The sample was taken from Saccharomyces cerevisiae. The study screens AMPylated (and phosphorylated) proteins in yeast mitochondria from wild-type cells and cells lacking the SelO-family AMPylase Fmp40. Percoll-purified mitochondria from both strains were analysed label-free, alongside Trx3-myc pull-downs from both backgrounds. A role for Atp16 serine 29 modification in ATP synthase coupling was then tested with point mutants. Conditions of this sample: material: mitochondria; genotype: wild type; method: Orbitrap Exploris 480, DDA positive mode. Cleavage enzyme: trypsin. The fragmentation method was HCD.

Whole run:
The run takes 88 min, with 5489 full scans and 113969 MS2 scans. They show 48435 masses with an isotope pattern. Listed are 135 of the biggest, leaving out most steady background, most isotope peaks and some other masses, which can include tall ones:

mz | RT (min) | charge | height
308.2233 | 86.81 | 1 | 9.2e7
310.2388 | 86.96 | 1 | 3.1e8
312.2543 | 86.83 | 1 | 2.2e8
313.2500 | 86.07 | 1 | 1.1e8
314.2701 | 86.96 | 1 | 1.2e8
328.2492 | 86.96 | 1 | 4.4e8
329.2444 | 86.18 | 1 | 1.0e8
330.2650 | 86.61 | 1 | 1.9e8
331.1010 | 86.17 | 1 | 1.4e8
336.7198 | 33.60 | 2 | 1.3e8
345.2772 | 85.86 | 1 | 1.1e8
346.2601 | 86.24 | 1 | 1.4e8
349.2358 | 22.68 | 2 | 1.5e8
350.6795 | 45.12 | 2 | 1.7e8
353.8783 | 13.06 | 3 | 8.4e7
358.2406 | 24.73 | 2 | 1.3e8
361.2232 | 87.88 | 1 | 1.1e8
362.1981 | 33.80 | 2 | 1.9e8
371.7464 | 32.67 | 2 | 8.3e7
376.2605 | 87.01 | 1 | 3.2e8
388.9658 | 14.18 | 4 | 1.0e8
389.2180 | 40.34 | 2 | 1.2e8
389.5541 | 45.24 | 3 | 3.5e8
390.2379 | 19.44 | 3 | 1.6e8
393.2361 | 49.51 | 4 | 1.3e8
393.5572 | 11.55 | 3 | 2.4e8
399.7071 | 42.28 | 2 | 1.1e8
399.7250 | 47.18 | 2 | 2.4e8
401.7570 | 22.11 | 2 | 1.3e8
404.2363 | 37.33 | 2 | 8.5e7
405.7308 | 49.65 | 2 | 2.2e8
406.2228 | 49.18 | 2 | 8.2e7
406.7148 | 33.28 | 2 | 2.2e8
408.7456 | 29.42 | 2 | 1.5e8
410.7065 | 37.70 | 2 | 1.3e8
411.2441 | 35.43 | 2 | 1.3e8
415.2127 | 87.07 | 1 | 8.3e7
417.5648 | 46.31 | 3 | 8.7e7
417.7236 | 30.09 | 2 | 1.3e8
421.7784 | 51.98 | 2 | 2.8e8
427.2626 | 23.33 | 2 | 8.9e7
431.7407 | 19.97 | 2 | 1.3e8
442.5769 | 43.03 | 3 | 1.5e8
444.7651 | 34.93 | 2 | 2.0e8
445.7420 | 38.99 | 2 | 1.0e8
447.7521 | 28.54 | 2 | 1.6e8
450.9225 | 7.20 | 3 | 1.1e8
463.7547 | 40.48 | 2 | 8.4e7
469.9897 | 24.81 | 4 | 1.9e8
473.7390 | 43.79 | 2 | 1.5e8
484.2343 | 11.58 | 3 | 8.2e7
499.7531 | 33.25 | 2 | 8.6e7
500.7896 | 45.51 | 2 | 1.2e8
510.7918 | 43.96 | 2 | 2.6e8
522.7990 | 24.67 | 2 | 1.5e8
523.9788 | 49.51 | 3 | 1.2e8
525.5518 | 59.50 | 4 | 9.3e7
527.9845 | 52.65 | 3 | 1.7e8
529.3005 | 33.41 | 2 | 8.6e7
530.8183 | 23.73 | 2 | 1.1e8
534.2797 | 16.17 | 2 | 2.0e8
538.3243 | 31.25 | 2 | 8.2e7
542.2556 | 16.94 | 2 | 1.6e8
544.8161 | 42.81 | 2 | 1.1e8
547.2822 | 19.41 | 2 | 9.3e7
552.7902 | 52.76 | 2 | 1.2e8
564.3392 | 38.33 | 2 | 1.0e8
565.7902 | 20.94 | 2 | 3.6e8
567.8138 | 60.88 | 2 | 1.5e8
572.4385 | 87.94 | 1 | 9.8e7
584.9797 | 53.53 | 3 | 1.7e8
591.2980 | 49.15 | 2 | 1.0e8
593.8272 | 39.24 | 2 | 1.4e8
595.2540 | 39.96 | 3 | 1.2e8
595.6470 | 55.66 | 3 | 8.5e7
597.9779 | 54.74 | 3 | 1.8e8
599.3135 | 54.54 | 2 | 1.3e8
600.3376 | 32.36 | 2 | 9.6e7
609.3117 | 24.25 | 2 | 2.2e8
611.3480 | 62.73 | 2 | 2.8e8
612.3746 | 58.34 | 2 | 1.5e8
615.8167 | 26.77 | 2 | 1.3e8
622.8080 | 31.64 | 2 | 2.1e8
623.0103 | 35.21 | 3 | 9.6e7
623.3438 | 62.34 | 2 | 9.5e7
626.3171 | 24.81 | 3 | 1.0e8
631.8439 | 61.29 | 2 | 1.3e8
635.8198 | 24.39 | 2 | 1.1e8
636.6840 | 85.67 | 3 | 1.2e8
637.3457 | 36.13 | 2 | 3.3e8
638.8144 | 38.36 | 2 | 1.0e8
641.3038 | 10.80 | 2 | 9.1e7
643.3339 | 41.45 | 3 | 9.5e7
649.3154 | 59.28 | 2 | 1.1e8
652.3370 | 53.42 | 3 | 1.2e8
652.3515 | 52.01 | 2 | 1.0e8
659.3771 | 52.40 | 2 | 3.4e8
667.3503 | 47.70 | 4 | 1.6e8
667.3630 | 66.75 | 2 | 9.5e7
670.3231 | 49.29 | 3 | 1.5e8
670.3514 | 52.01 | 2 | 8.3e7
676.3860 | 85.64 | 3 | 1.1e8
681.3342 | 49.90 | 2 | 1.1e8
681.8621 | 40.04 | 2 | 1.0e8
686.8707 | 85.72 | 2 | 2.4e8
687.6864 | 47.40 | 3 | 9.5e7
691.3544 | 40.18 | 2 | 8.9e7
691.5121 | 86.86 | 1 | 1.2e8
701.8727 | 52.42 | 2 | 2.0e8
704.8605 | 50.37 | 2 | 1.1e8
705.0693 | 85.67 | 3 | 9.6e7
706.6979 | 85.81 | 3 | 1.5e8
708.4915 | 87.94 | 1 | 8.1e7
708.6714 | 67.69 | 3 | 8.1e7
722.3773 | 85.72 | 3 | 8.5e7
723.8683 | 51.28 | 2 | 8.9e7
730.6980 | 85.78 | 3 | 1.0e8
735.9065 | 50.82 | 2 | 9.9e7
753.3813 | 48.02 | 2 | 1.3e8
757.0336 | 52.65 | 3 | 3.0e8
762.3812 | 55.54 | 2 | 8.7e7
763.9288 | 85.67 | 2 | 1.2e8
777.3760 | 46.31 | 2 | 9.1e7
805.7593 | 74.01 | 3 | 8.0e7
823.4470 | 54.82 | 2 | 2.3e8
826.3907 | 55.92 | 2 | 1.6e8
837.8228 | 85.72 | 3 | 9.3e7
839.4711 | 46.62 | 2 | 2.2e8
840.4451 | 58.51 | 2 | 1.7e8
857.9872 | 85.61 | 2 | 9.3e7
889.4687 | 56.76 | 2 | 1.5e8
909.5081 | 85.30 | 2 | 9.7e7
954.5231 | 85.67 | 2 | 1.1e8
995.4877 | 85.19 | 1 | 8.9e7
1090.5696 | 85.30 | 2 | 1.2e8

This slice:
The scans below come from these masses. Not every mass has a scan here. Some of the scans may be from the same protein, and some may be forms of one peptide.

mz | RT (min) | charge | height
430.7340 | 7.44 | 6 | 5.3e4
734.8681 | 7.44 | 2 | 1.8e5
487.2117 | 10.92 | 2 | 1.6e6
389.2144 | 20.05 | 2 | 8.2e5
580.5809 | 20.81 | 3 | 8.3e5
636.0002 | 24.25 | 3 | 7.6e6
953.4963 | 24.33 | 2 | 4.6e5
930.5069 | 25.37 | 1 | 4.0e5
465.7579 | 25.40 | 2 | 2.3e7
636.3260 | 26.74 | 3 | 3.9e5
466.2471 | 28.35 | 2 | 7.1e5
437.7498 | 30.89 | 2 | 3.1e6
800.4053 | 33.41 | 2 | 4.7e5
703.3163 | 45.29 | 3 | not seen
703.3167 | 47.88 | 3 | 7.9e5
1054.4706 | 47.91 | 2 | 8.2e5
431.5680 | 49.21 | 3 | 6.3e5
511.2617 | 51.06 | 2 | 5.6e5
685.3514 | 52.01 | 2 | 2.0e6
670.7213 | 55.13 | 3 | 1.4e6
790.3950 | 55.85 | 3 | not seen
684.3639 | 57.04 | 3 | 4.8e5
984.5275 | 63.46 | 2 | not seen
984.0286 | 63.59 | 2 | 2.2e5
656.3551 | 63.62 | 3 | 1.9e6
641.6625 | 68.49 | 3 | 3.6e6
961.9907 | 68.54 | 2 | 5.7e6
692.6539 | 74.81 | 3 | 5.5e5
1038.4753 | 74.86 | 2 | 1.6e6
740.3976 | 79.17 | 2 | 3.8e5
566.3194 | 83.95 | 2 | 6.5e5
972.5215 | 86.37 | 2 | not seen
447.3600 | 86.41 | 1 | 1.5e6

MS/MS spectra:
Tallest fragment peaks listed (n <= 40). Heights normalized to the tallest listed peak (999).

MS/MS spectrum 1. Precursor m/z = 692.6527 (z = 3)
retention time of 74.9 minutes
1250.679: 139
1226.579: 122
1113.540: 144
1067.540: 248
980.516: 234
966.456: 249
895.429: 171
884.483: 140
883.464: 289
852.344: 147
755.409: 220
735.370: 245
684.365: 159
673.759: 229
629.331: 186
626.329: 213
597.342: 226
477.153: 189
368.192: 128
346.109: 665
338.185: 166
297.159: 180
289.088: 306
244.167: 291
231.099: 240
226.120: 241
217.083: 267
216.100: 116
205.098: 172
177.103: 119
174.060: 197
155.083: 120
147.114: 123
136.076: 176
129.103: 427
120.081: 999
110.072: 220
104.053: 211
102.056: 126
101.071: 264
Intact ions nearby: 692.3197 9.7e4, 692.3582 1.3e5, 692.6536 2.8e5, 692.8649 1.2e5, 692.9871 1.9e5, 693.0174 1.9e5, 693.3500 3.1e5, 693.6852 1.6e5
Fragment matches:
y1 +K	147.114
y2 +P	244.167
y5 +PQQ	597.342
y6 +S	684.365
y7 +A	755.409
y9 +GA	883.464
b1 +[+42.0106]-M	174.060
b2 +D	289.088
b3 +G	346.109
b4 +M	477.153
y1-H2O	129.103
int. PG	155.083
int. PQ	226.120
int. PGAA	297.159
imm Q	101.071
imm M	104.053
imm F	120.081
Top candidate: [+42.0106]-MDGMFAMPGAAAGAASPQQPK
Confidence: 0.99
From: Mitochondrial import receptor subunit TOM6 (TOM6, P33448)

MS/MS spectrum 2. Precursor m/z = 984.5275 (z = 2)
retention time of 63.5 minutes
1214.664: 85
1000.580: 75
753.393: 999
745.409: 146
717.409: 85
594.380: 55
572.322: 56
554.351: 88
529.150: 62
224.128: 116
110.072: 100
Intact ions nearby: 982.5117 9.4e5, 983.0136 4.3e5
Fragment matches:
y7	753.393
b6	745.409
b9 +LAA	1000.580
b11 +VD	1214.664
a6	717.409
imm H	110.072
Top candidate: LLFAHYLAAVDPPSPEAR isolated at M+1
Confidence: 0.60
From: Altered inheritance of mitochondria protein 46, mitochondrial (AIM46, P38885), if the peptide is right

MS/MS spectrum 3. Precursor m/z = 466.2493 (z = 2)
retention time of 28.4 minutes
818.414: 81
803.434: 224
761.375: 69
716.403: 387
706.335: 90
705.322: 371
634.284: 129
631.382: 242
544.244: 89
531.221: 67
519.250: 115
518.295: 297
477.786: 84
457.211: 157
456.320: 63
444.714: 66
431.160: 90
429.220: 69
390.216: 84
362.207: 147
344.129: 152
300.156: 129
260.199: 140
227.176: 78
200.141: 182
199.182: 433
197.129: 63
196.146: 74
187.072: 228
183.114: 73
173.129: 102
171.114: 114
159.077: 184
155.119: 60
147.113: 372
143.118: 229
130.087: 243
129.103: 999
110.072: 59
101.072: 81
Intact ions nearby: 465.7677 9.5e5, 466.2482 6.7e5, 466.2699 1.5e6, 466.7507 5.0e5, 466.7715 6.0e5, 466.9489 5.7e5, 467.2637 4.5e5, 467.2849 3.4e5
Fragment matches:
y1 +K	147.113
y3 +GW	390.216
y5 +N[+0.9840]E	634.284
y6 +A	705.322
y7 +I	818.414
b2 +II	227.176
y1-H2O	129.103
y1-NH3	130.087
a2	199.182
int. IAN[+0.9840]	300.156
Top candidate: IIAN[+0.9840]EGWK
Confidence: 0.99
From: Mitochondrial phosphate carrier protein 2 (PIC2, P40035)

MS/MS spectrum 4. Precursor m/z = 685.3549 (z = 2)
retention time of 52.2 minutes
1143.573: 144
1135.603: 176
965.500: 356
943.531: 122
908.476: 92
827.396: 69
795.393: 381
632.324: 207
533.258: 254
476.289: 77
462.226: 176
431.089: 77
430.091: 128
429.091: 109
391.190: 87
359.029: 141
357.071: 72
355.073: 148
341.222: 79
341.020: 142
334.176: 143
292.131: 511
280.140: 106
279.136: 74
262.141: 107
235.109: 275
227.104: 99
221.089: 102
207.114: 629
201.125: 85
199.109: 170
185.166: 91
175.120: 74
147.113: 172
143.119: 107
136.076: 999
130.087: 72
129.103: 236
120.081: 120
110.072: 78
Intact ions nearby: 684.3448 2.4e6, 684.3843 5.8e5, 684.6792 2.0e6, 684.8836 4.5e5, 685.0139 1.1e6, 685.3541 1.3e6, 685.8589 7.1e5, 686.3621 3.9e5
Fragment matches:
y1 +K	147.113
y2 +D	262.141
y5 +AAE	533.258
y6 +V	632.324
y7 +Y	795.393
y9 +GI	965.500
y11 +GL	1135.603
b2 +AY	235.109
b3 +G	292.131
y1-H2O	129.103
y1-NH3	130.087
a2	207.114
int. YGL	334.176
int. GLGI	341.222
imm Y	136.076
Top candidate: AYGLGIYVAAEDK
Confidence: 0.99
From: Altered inheritance of mitochondria protein 46, mitochondrial (AIM46, P38885)

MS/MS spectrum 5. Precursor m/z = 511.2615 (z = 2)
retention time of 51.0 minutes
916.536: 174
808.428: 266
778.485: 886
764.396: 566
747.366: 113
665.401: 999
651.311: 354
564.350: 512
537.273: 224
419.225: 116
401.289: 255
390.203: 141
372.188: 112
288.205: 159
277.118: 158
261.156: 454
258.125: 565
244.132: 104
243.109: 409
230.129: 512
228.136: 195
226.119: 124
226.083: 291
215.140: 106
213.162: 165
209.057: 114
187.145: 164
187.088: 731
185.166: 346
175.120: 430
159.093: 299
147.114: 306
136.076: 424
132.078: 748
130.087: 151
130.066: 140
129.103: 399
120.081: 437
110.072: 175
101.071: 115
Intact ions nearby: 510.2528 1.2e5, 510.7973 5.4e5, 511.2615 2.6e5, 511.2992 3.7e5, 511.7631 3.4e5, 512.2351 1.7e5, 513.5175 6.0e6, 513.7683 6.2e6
Fragment matches:
y1 +K	147.114
y2 +N	261.156
y3 +E	390.203
y4 +F	537.273
y5 +N	651.311
y6 +L	764.396
b2 +AW	258.125
y1-H2O	129.103
y1-NH3	130.087
y2-NH3	244.132
y3-H2O	372.188
y6-NH3	747.366
a2	230.129
imm F	120.081
imm W	159.093
Top candidate: AWLNFENK
Confidence: 0.99
From: Intron-encoded DNA endonuclease aI4 (AI4, P03878)

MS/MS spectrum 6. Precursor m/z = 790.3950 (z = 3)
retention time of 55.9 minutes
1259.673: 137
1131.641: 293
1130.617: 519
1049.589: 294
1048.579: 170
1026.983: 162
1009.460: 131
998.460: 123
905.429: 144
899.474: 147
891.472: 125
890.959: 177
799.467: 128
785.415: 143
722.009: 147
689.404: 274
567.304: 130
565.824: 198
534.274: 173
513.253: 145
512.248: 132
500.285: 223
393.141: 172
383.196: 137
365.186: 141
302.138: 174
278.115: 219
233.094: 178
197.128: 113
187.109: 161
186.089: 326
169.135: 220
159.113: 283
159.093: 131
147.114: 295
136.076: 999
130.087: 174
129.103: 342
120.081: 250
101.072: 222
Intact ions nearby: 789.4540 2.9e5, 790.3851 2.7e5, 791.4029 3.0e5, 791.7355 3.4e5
Fragment matches:
y1 +K	147.114
y6	689.404
y10	1130.617
y10 2+	565.824
y11 +E	1259.673
y16 2+	890.959
b2 +YN	278.115
b3 +D	393.141
y1-H2O	129.103
y1-NH3	130.087
imm F	120.081
imm Y	136.076
Top candidate: YNDPVSSLSFEPSEKPIFNAK
Confidence: 0.90
From: ATP synthase subunit gamma, mitochondrial (ATP3, P38077)

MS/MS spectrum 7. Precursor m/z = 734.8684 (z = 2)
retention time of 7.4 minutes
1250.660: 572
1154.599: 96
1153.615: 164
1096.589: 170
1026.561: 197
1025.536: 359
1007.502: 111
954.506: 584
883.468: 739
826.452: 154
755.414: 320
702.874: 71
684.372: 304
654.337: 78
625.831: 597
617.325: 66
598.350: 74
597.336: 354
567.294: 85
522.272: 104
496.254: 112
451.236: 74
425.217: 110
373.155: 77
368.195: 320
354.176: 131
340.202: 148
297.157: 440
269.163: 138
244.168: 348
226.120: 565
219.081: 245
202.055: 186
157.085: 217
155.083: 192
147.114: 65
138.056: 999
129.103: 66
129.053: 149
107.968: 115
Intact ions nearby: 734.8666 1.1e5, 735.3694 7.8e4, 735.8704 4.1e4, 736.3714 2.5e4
Relative to scan 1, the neutral mass is about 607.21 Da lighter. The peaks in common include that scan's y1, y2, y5, y6, y7 and y9.
Fragment matches:
y1 +K	147.114
y2 +P	244.168
y5 +PQQ	597.336
y6 +S	684.372
y7 +A	755.414
y8 +A	826.452
y9 +G	883.468
y10 +A	954.506
y11 +A	1025.536
y12 +A	1096.589
y13 +G	1153.615
y14 +P	1250.660
y14 2+	625.831
b2 +AM[+15.9949]	219.081
b4 +PG	373.155
y1-H2O	129.103
y14-NH3 2+	617.325
b2-CH4SO	155.083
b6-CH4SO	451.236
b7-CH4SO	522.272
precursor-CH4SO 2+	702.874
int. PQ	226.120
int. PGAA	297.157
int. PGAAA	368.195
int. PGAAAG	425.217
Top candidate: AM[+15.9949]PGAAAGAASPQQPK
Confidence: 0.99
From: Mitochondrial import receptor subunit TOM6 (TOM6, P33448)

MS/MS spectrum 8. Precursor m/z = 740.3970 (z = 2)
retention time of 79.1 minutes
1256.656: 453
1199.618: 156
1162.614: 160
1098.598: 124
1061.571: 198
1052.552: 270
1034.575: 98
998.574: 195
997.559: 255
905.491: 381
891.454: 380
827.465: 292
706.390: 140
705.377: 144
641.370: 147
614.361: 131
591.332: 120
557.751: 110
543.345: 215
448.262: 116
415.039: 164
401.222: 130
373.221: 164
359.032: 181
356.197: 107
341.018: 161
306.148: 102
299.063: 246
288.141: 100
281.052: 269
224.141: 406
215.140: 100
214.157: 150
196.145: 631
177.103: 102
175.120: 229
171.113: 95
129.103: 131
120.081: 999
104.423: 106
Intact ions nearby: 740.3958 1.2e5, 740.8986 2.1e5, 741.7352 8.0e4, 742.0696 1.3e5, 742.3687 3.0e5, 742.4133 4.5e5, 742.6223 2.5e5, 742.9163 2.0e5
Fragment matches:
y1 +R	175.120
y5	591.332
y6 +N	705.377
y7 +W	891.454
y9 +GL	1061.571
y10 +T	1162.614
b2 +IG	171.113
y9-CH4SO	997.559
b4-H2O	401.222
int. GFT	306.148
imm F	120.081
Top candidate: IGFTGLWNGLM[+15.9949]VR
Confidence: 0.99
From: Mitochondrial phosphate carrier protein 2 (PIC2, P40035)

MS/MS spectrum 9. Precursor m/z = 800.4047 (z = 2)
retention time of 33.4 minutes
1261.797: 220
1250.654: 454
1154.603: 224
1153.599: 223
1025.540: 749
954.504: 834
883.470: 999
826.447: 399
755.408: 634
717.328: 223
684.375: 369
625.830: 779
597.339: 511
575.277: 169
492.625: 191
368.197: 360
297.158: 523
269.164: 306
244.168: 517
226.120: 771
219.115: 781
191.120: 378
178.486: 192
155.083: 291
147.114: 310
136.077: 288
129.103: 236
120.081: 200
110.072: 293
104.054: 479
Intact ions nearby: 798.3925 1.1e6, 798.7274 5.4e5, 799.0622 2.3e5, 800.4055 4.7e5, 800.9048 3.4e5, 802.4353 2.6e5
Compared with scan 7, this peptide measures about 131.07 Da heavier. The peaks in common include scan 7's y7, y8, y9, y10, y11, y13, y14 and y14 2+.
Fragment matches:
y1 +K	147.114
y2 +P	244.168
y5 +PQQ	597.339
y6 +S	684.375
y7 +A	755.408
y8 +A	826.447
y9 +G	883.470
y10 +A	954.504
y11 +A	1025.540
y13 +GA	1153.599
y14 +P	1250.654
y14 2+	625.830
b2 +FA	219.115
b6	575.277
y1-H2O	129.103
a2	191.120
int. PG	155.083
int. PQ	226.120
int. PGAA	297.158
int. PGAAA	368.197
imm M	104.054
imm F	120.081
y13 isotope	1154.603
Top candidate: FAMPGAAAGAASPQQPK
Confidence: 0.99
From: Mitochondrial import receptor subunit TOM6 (TOM6, P33448)

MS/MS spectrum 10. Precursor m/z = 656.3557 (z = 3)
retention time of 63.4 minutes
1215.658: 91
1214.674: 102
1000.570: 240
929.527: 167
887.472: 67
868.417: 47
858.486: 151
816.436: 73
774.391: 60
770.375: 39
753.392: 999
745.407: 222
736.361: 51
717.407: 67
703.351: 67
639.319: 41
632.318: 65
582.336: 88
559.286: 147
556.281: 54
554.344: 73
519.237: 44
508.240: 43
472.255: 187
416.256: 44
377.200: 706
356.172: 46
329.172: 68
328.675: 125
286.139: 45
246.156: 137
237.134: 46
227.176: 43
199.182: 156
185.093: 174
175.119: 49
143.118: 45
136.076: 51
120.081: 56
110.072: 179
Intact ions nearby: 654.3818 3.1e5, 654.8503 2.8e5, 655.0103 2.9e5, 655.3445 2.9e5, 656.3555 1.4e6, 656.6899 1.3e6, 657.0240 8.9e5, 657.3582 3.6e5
Fragment matches:
y1 +R	175.119
y2 +A	246.156
y4 +PE	472.255
y5 +S	559.286
y6 2+ +P	328.675
y7 +P	753.392
y7 2+	377.200
y8 +D	868.417
b2 +LL	227.176
b5 +FAH	582.336
b6 +Y	745.407
b7 +L	858.486
b8 +A	929.527
b9 +A	1000.570
b11 +VD	1214.674
y6-NH3	639.319
y7-NH3	736.361
a2	199.182
a5	554.344
a6	717.407
int. PS	185.093
int. AVD	286.139
int. FAH	356.172
int. PPSPE	508.240
int. FAHY	519.237
imm H	110.072
imm F	120.081
imm Y	136.076
Top candidate: LLFAHYLAAVDPPSPEAR
Confidence: 0.99
From: Altered inheritance of mitochondria protein 46, mitochondrial (AIM46, P38885)

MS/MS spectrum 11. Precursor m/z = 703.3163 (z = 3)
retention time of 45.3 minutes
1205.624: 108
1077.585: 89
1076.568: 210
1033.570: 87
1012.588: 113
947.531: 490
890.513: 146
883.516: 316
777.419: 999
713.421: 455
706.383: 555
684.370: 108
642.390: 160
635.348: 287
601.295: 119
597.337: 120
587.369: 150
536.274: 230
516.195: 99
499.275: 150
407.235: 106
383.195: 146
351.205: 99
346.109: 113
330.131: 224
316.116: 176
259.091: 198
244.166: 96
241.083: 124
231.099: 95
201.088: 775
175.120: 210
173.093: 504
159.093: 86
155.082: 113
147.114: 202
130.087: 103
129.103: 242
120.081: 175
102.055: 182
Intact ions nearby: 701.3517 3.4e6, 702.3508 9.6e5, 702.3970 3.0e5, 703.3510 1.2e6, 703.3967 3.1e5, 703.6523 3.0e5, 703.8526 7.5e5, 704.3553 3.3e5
Against scan 1, this peptide measures about 31.99 Da heavier. Shared peaks include scan 1's b3, y1, y2, y5 and y6.
Fragment matches:
y1 +K	147.114
y2 +P	244.166
y5 +PQQ	597.337
y6 +S	684.370
b3 +[+42.0106]-MDG	346.109
y1-H2O	129.103
y1-NH3	130.087
imm F	120.081
Top candidate: [+42.0106]-MDGM[+15.9949]FAM[+15.9949]PGAAAGAASPQQPK
Confidence: 0.85
From: Mitochondrial import receptor subunit TOM6 (TOM6, P33448)
Probably mixed in: AEEEGIAAVEM[+15.9949]LK (2+), giving b2 201.088, b3 330.131, y3 407.235, b5 516.195, y4 536.274, y5 635.348, y6 706.383, y7 777.419, y9 947.531, y10 1076.568

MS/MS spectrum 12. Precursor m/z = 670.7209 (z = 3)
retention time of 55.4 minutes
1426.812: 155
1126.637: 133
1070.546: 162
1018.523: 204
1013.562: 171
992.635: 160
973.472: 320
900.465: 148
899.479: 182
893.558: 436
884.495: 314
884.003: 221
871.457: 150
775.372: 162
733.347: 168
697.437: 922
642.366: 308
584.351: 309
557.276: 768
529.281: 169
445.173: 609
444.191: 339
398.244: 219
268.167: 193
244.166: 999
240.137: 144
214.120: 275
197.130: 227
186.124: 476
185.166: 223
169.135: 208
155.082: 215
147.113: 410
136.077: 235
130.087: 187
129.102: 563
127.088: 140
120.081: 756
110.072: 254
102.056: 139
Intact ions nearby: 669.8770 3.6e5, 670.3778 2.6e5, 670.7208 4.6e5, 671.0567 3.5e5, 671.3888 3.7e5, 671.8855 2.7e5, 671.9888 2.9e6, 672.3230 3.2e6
Fragment matches:
y1 +K	147.113
y2 +P	244.166
y8	871.457
y9 +F	1018.523
b6	584.351
b7 +I	697.437
b9 +PV	893.558
b10 +V	992.635
b14	1426.812
b17 2+ +KPD	884.003
y1-H2O	129.102
y1-NH3	130.087
int. GIP	268.167
imm E	102.056
imm F	120.081
Top candidate: RGILSGIPVVFSAEKPDPK
Confidence: 0.90
From: tRNA threonylcarbamoyladenosine dehydratase 2 (TCD2, P36101)

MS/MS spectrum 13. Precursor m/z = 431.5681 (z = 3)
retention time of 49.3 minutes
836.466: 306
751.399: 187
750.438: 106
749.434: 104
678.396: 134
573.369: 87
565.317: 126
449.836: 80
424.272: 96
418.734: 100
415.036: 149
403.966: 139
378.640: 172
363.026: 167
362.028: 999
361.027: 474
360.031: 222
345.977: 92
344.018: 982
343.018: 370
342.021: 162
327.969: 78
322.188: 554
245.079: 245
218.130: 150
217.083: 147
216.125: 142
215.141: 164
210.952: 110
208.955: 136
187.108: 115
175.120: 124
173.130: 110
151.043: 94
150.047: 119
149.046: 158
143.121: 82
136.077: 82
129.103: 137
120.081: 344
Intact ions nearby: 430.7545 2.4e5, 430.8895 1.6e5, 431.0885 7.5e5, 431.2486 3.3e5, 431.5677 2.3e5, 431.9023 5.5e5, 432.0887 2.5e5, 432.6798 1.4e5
Fragment matches:
y1 +R	175.120
y2 +F	322.188
y4 +KD	565.317
y5 +L	678.396
y6 +A	749.434
y7 +S	836.466
y7 2+	418.734
a2	187.108
imm F	120.081
Top candidate: VDELSALKDFR
Confidence: 0.99
From: tRNA threonylcarbamoyladenosine dehydratase 2 (TCD2, P36101)

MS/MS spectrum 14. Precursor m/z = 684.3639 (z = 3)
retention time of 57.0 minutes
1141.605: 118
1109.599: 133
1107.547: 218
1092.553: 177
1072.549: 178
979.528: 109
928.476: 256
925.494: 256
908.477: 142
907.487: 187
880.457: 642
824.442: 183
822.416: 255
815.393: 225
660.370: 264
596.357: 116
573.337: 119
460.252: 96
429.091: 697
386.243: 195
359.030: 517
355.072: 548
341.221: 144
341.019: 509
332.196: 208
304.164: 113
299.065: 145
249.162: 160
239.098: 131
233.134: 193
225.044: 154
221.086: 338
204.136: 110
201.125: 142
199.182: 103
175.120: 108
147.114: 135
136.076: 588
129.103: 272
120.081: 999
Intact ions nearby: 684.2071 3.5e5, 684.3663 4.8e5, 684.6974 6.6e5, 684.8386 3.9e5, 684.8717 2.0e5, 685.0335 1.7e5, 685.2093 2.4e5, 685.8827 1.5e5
Fragment matches:
y1 +K	147.114
y2 +G	204.136
y4 +GA	332.196
y5 +Q	460.252
y6 +L	573.337
y7 +S	660.370
y9 +GY	880.457
y10 +V	979.528
b8	824.442
b9 +T	925.494
b10 +F	1072.549
y1-H2O	129.103
y17-NH3 2+	822.416
b9-H2O	907.487
int. SL	201.125
imm F	120.081
imm Y	136.076
Top candidate: KVYTGFGATFVGYSLQGAGK
Confidence: 0.99
From: Mitochondrial phosphate carrier protein 2 (PIC2, P40035)

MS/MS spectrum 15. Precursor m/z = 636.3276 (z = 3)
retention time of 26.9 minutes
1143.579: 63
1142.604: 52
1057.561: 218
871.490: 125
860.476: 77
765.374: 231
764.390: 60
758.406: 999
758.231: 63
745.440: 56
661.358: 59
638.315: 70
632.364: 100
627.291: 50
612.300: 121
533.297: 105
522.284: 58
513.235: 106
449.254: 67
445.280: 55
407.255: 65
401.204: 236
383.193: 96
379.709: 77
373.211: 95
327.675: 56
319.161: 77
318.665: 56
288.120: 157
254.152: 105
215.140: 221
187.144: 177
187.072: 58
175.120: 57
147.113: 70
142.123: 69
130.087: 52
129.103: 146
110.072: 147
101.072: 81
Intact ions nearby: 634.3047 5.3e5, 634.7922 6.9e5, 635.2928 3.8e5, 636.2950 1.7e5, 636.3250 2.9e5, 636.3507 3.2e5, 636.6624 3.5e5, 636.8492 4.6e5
Fragment matches:
y1 +K	147.113
y3 +GD	319.161
y5 +TI	533.297
y6 +V	632.364
y7 +I	745.440
y8 +D	860.476
y11 +PNA	1142.604
b3 +RHL	407.255
b4 +N[+0.9840]	522.284
b6 +DQ	765.374
b6 2+	383.193
b11 2+	638.315
y1-H2O	129.103
y1-NH3	130.087
imm Q	101.072
imm H	110.072
Top candidate: RHLN[+0.9840]DQPNADIVTIGDK
Confidence: 0.90
Also possible: RHLNDQ[+0.9840]PNADIVTIGDK [0.05]
Localization is not certain.
From: ATP synthase subunit gamma, mitochondrial (ATP3, P38077)

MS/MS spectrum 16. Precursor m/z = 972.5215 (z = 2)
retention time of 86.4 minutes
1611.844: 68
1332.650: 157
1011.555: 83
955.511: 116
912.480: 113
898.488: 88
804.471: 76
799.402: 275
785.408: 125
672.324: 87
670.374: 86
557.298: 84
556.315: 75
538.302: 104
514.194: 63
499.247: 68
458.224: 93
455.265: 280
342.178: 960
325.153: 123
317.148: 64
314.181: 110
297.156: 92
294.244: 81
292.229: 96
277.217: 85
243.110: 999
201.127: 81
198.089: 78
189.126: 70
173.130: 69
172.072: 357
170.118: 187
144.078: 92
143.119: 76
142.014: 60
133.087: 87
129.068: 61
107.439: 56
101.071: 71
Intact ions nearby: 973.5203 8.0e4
Fragment matches:
y2 +LG	189.126
b1 +[+43.0058]-Q	172.072
b2 +A	243.110
b3 +V	342.178
b4 +I	455.265
b5 +T	556.315
b7 +NE	799.402
b8 +L	912.480
b9 +V	1011.555
b3-NH3	325.153
b5-H2O	538.302
a1	144.078
a3	314.181
int. GA	129.068
int. TGAS	317.148
int. ITNE	458.224
imm Q	101.071
Top candidate: [+43.0058]-QAVITNELVDIITGASSLG
Confidence: 0.90
From: ATP synthase subunit gamma, mitochondrial (ATP3, P38077)

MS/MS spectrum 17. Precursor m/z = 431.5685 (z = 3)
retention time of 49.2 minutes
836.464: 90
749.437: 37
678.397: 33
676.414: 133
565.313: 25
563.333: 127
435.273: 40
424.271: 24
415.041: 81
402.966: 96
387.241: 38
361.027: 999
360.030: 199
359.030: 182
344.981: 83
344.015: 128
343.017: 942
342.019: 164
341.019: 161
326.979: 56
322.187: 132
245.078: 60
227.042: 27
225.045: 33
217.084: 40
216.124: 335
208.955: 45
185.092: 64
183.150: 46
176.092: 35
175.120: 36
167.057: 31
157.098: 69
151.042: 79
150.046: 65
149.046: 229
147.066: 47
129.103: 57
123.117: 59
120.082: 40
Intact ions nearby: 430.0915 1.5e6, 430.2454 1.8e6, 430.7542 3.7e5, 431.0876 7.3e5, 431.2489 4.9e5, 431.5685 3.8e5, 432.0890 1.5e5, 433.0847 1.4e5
Same precursor as scan 13 and at about the same time. The peaks in common include that scan's y1, y2, y4, y5, y6 and y7.
Fragment matches:
y1 +R	175.120
y2 +F	322.187
y4 +KD	565.313
y5 +L	678.397
y6 +A	749.437
y7 +S	836.464
imm F	120.082
Top candidate: VDELSALKDFR
Confidence: 0.90
From: tRNA threonylcarbamoyladenosine dehydratase 2 (TCD2, P36101)

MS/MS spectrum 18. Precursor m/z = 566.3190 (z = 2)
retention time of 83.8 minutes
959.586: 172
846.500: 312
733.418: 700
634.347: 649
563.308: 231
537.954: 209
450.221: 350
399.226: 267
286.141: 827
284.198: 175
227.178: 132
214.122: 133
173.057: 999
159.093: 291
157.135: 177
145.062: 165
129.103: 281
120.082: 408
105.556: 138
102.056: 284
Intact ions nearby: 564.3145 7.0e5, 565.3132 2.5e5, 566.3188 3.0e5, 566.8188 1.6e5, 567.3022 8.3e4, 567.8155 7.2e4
Fragment matches:
y4	450.221
y5 +I	563.308
y6 +A	634.347
y7 +V	733.418
y8 +I	846.500
y9 +L	959.586
b1 +[+43.0058]-E	173.057
b2 +L	286.141
b3 +I	399.226
y1-H2O	129.103
a1	145.062
int. LI	227.178
int. IVA	284.198
imm E	102.056
Top candidate: [+43.0058]-ELIVAITSDK
Confidence: 0.90
From: ATP synthase subunit gamma, mitochondrial (ATP3, P38077)

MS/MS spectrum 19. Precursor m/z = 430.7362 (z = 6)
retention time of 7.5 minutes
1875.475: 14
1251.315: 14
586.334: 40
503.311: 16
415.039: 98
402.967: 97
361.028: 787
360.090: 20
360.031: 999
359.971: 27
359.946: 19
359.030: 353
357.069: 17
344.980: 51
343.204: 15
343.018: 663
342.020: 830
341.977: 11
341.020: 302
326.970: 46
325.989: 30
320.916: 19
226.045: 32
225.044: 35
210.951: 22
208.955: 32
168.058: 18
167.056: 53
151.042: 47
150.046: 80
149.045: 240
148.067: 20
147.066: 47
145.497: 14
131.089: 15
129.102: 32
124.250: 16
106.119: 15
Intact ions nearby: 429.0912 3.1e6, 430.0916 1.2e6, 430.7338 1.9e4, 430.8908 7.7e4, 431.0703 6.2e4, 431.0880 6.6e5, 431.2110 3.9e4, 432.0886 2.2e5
Fragment matches: -
Top candidate: not identified

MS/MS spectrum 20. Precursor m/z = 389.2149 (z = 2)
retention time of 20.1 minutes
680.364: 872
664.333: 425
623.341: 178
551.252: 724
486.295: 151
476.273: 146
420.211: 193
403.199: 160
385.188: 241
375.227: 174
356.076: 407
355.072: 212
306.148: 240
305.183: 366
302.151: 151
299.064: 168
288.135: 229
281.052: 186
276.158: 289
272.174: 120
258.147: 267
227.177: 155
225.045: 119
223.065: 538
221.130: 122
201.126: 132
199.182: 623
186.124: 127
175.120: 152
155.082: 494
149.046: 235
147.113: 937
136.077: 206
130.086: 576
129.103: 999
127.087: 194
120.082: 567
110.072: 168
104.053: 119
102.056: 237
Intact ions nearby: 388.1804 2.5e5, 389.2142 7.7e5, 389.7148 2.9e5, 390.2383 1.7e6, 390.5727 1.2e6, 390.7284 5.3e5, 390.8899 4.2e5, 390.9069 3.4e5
Fragment matches:
y1 +K	147.113
y3 +GT	305.183
y4 +D	420.211
y5 +M	551.252
y6 +L	664.333
b2 +LL	227.177
y1-H2O	129.103
y1-NH3	130.086
a2	199.182
imm M	104.053
Top candidate: LLMDGTK
Confidence: 0.99
From: Altered inheritance of mitochondria protein 46, mitochondrial (AIM46, P38885)

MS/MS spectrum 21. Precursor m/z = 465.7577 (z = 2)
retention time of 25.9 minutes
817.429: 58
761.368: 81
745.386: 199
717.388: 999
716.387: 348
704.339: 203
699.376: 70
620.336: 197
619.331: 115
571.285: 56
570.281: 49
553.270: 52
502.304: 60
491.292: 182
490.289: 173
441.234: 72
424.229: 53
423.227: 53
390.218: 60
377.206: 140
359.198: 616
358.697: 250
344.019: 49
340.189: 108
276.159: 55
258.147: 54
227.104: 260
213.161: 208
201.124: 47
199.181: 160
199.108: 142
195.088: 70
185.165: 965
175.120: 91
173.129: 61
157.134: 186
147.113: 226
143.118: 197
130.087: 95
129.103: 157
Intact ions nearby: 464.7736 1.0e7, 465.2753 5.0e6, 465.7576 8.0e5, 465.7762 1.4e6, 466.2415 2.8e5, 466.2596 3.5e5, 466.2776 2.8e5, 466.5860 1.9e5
Compared with scan 3, this peptide measures about 0.98 Da lighter. The peaks in common include that scan's y1 and y3. Shifted by that mass: scan 3's y6 to 704.339, y7 to 817.429.
Fragment matches:
y1 +K	147.113
y3 +GW	390.218
y6 +ANE	704.339
y7 +I	817.429
y1-H2O	129.103
y1-NH3	130.087
a2	199.181
Top candidate: IIANEGWK
Confidence: 0.90
From: Mitochondrial phosphate carrier protein 2 (PIC2, P40035)

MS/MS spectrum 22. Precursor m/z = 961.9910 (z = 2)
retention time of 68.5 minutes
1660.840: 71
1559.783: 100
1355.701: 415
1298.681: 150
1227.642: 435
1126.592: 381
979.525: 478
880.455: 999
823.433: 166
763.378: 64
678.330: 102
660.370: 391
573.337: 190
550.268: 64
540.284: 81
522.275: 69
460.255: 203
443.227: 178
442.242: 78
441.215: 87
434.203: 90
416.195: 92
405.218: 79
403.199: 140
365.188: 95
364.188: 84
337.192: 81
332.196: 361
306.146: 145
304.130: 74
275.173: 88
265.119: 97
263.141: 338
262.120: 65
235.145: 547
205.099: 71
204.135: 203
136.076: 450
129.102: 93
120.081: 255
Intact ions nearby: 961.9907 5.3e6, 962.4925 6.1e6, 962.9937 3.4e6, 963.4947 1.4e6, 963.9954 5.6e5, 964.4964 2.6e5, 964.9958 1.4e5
Compared with scan 14, the neutral mass is about 128.10 Da lighter. Shared peaks include scan 14's y2, y4, y5, y6, y7, y9 and y10.
Fragment matches:
y2 +GK	204.135
y3 +A	275.173
y4 +G	332.196
y5 +Q	460.255
y6 +L	573.337
y7 +S	660.370
y8 +Y	823.433
y9 +G	880.455
y10 +V	979.525
y11 +F	1126.592
y12 +T	1227.642
y13 +A	1298.681
y14 +G	1355.701
y16 +GF	1559.783
y17 +T	1660.840
b2 +VY	263.141
b3 +T	364.188
y1-H2O	129.102
y5-NH3	443.227
b4-H2O	403.199
b5-H2O	550.268
b7-H2O	678.330
a2	235.145
int. GF	205.099
int. GFG	262.120
int. YT	265.119
int. TGF	306.146
int. TFVG	405.218
imm F	120.081
imm Y	136.076
Top candidate: VYTGFGATFVGYSLQGAGK
Confidence: 0.99
From: Mitochondrial phosphate carrier protein 2 (PIC2, P40035)

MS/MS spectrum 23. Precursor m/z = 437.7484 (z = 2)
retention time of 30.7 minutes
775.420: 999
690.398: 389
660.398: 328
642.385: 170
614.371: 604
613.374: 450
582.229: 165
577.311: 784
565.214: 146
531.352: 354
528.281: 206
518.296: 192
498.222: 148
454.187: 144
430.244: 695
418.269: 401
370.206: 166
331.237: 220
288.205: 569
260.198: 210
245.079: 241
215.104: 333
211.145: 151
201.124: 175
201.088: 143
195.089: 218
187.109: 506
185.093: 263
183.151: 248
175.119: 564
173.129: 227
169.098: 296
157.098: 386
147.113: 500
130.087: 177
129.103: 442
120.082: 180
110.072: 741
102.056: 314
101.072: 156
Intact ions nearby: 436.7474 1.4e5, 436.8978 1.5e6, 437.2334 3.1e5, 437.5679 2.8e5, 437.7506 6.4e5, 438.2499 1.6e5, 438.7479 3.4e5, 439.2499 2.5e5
Against scan 13, the neutral mass is about 418.20 Da lighter. Moved by the same mass: scan 13's y4 to 147.113 (y1 here), y5 to 260.198 (y2 here), y6 to 331.237 (y3 here), y7 to 418.269 (y4 here).
Fragment matches:
y1 +K	147.113
y2 +L	260.198
y3 +A	331.237
y4 +S	418.269
y5 +L	531.352
y6 +E	660.398
y7 +D	775.420
b2 +VD	215.104
y1-H2O	129.103
y1-NH3	130.087
y4-NH3 2+	201.124
y6-H2O	642.385
a2	187.109
imm E	102.056
Top candidate: VDELSALK
Confidence: 0.99
From: tRNA threonylcarbamoyladenosine dehydratase 2 (TCD2, P36101)

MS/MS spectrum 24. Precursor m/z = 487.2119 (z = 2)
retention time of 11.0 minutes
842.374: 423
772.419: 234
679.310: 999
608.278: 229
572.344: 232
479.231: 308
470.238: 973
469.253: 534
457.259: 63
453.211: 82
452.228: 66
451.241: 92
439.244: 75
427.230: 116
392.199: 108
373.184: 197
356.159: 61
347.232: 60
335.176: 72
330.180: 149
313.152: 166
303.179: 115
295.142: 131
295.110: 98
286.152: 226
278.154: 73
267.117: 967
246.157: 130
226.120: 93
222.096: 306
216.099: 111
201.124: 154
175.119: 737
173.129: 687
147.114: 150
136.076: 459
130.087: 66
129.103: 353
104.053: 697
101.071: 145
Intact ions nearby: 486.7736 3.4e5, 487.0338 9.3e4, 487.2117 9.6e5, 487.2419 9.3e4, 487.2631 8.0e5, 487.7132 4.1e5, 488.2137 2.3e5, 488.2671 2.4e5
Fragment matches:
y1 +K	147.114
y2 +M	278.154
y3 +G	335.176
y4 +G	392.199
y5 +S	479.231
y6 +E	608.278
y7 +A	679.310
y8 +Y	842.374
b2 +MY	295.110
y1-H2O	129.103
y1-NH3	130.087
a2	267.117
imm M	104.053
imm Y	136.076
Top candidate: MYAESGGMK
Confidence: 0.99
From: Mitochondrial phosphate carrier protein 2 (PIC2, P40035)

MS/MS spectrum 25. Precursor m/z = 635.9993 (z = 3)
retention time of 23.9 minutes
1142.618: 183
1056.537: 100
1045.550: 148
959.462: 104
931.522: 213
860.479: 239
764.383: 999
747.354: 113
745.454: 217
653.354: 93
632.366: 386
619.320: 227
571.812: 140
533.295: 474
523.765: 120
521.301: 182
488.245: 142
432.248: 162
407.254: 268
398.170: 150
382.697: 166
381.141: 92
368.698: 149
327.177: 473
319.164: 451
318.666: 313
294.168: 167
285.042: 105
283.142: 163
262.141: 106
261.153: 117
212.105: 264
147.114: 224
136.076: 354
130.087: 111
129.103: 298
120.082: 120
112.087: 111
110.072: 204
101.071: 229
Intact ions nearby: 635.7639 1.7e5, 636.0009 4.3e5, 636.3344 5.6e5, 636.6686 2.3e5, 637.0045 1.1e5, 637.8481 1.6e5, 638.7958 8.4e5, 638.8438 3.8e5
Against scan 15, this peptide measures about 0.98 Da lighter. Shared peaks include scan 15's b3, y1, y3, y5, y6, y7, y8 and y11. Moved by the same mass, divided by the ion's charge: that scan's b4 to 521.301, b6 to 764.383, b6 2+ to 382.697.
Fragment matches:
y1 +K	147.114
y2 +D	262.141
y3 +G	319.164
y4 +I	432.248
y5 +T	533.295
y6 +V	632.366
y7 +I	745.454
y8 +D	860.479
y9 +A	931.522
y10 +N	1045.550
y11 +P	1142.618
y11 2+	571.812
b2 +RH	294.168
b3 +L	407.254
b4 +N	521.301
b4 2+	261.153
b5 2+ +D	318.666
b6 +Q	764.383
b6 2+	382.697
b8 2+ +PN	488.245
b9 2+ +A	523.765
y1-H2O	129.103
y1-NH3	130.087
b6-NH3	747.354
int. PN	212.105
int. PNA	283.142
int. PNAD	398.170
imm Q	101.071
imm H	110.072
imm R-NH3	112.087
Top candidate: RHLNDQPNADIVTIGDK
Confidence: 0.99
From: ATP synthase subunit gamma, mitochondrial (ATP3, P38077)

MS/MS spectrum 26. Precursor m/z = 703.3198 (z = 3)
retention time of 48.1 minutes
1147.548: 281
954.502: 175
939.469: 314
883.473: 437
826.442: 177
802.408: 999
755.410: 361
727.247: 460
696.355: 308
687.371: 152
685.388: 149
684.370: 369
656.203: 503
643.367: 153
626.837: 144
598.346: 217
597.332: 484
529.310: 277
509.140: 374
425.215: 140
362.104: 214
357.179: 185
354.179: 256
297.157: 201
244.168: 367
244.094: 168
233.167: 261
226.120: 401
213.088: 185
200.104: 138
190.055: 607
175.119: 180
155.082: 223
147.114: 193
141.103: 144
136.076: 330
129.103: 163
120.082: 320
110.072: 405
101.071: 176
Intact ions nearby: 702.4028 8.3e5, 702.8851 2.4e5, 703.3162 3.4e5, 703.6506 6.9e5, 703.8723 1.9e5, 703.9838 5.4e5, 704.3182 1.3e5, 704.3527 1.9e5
Same precursor as scan 11, but 3 min later. A modification may sit on another residue here, which would move the fragments between the two sites. Shared peaks include that scan's y1, y2, y5 and y6.
Fragment matches:
y1 +K	147.114
y2 +P	244.168
y5 +PQQ	597.332
y6 +S	684.370
y7 +A	755.410
y8 +A	826.442
y9 +G	883.473
y10 +A	954.502
b1 +[+42.0106]-M[+15.9949]	190.055
b3 +DG	362.104
b4 +M[+15.9949]	509.140
b5 +F	656.203
b6 +A	727.247
y1-H2O	129.103
int. PG	155.082
int. GAA	200.104
int. PQ	226.120
int. PGAA	297.157
int. PQQ	354.179
int. PGAAAG	425.215
imm Q	101.071
imm F	120.082
Top candidate: [+42.0106]-M[+15.9949]DGM[+15.9949]FAMPGAAAGAASPQQPK
Confidence: 0.99
From: Mitochondrial import receptor subunit TOM6 (TOM6, P33448)

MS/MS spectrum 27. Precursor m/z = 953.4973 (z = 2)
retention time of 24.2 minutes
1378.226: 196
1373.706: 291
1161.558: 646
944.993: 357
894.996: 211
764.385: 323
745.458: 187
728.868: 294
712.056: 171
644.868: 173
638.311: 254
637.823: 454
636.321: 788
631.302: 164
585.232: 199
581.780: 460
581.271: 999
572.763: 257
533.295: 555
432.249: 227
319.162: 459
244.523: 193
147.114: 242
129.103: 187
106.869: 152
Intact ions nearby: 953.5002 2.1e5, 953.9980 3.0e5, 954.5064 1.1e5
The same neutral mass as scan 25, in a different charge state and at about the same time. Recurring here: scan 25's b6, y1, y3, y4, y5 and y7.
Fragment matches:
y1 +K	147.114
y3 +GD	319.162
y4 +I	432.249
y5 +T	533.295
y7 +IV	745.458
b5	636.321
b6 +Q	764.385
b10	1161.558
b10 2+	581.271
b11 2+ +I	637.823
b12 +V	1373.706
y1-H2O	129.103
b10-NH3 2+	572.763
b13-H2O 2+	728.868
precursor-NH3 2+	944.993
Top candidate: RHLNDQPNADIVTIGDK
Confidence: 0.99
From: ATP synthase subunit gamma, mitochondrial (ATP3, P38077)

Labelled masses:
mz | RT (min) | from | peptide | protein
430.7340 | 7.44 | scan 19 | unlabelled | -
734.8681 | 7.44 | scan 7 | AM[+15.9949]PGAAAGAASPQQPK | TOM6
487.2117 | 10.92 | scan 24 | MYAESGGMK | PIC2
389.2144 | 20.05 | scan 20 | LLMDGTK | AIM46
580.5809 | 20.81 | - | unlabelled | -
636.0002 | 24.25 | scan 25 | RHLNDQPNADIVTIGDK | ATP3
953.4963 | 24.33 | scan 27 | RHLNDQPNADIVTIGDK | ATP3
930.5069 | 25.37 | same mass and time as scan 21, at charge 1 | IIANEGWK | PIC2
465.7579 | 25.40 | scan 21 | IIANEGWK | PIC2
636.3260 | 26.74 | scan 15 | RHLN[+0.9840]DQPNADIVTIGDK (site uncertain) | ATP3
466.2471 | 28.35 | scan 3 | IIAN[+0.9840]EGWK | PIC2
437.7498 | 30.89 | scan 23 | VDELSALK | TCD2
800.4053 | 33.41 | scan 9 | FAMPGAAAGAASPQQPK | TOM6
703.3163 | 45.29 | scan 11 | [+42.0106]-MDGM[+15.9949]FAM[+15.9949]PGAAAGAASPQQPK | TOM6
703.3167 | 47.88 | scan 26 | [+42.0106]-M[+15.9949]DGM[+15.9949]FAMPGAAAGAASPQQPK | TOM6
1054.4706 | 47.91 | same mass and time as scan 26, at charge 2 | [+42.0106]-M[+15.9949]DGM[+15.9949]FAMPGAAAGAASPQQPK | TOM6
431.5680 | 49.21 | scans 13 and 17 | VDELSALKDFR | TCD2
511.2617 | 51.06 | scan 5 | AWLNFENK | AI4
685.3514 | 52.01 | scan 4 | AYGLGIYVAAEDK | AIM46
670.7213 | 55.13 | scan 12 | RGILSGIPVVFSAEKPDPK | TCD2
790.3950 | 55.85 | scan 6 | YNDPVSSLSFEPSEKPIFNAK | ATP3
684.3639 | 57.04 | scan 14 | KVYTGFGATFVGYSLQGAGK | PIC2
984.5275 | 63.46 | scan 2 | LLFAHYLAAVDPPSPEAR isolated at M+1 (uncertain) | AIM46, if the peptide is right
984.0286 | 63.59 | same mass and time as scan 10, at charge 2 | LLFAHYLAAVDPPSPEAR | AIM46
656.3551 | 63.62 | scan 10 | LLFAHYLAAVDPPSPEAR | AIM46
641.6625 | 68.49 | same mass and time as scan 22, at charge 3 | VYTGFGATFVGYSLQGAGK | PIC2
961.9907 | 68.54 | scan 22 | VYTGFGATFVGYSLQGAGK | PIC2
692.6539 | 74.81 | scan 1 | [+42.0106]-MDGMFAMPGAAAGAASPQQPK | TOM6
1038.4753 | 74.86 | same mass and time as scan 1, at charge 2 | [+42.0106]-MDGMFAMPGAAAGAASPQQPK | TOM6
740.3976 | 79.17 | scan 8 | IGFTGLWNGLM[+15.9949]VR | PIC2
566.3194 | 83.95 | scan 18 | [+43.0058]-ELIVAITSDK | ATP3
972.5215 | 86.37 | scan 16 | [+43.0058]-QAVITNELVDIITGASSLG | ATP3
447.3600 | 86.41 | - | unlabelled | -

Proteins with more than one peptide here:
- Scans 1, 7, 9, 11 and 26: 3 peptides of Mitochondrial import receptor subunit TOM6 (TOM6, P33448). These scans cover residues 1-21 of its 61 residues.
- Scans 3, 8, 14, 21, 22 and 24: 5 peptides of Mitochondrial phosphate carrier protein 2 (PIC2, P40035). These scans cover residues 63-90, 155-163 and 260-272 of its 300 residues.
- Scans 4, 10 and 20: 3 peptides of Altered inheritance of mitochondria protein 46, mitochondrial (AIM46, P38885). These scans cover residues 116-128, 199-205 and 282-299 of its 310 residues. Scan 2 may belong here too.
- Scans 6, 15, 16, 18, 25 and 27: 4 peptides of ATP synthase subunit gamma, mitochondrial (ATP3, P38077). These scans cover residues 105-114, 130-146, 199-219 and 293-311 of its 311 residues.
- Scans 12, 13, 17 and 23: 3 peptides of tRNA threonylcarbamoyladenosine dehydratase 2 (TCD2, P36101). These scans cover residues 246-264 and 281-291 of its 447 residues.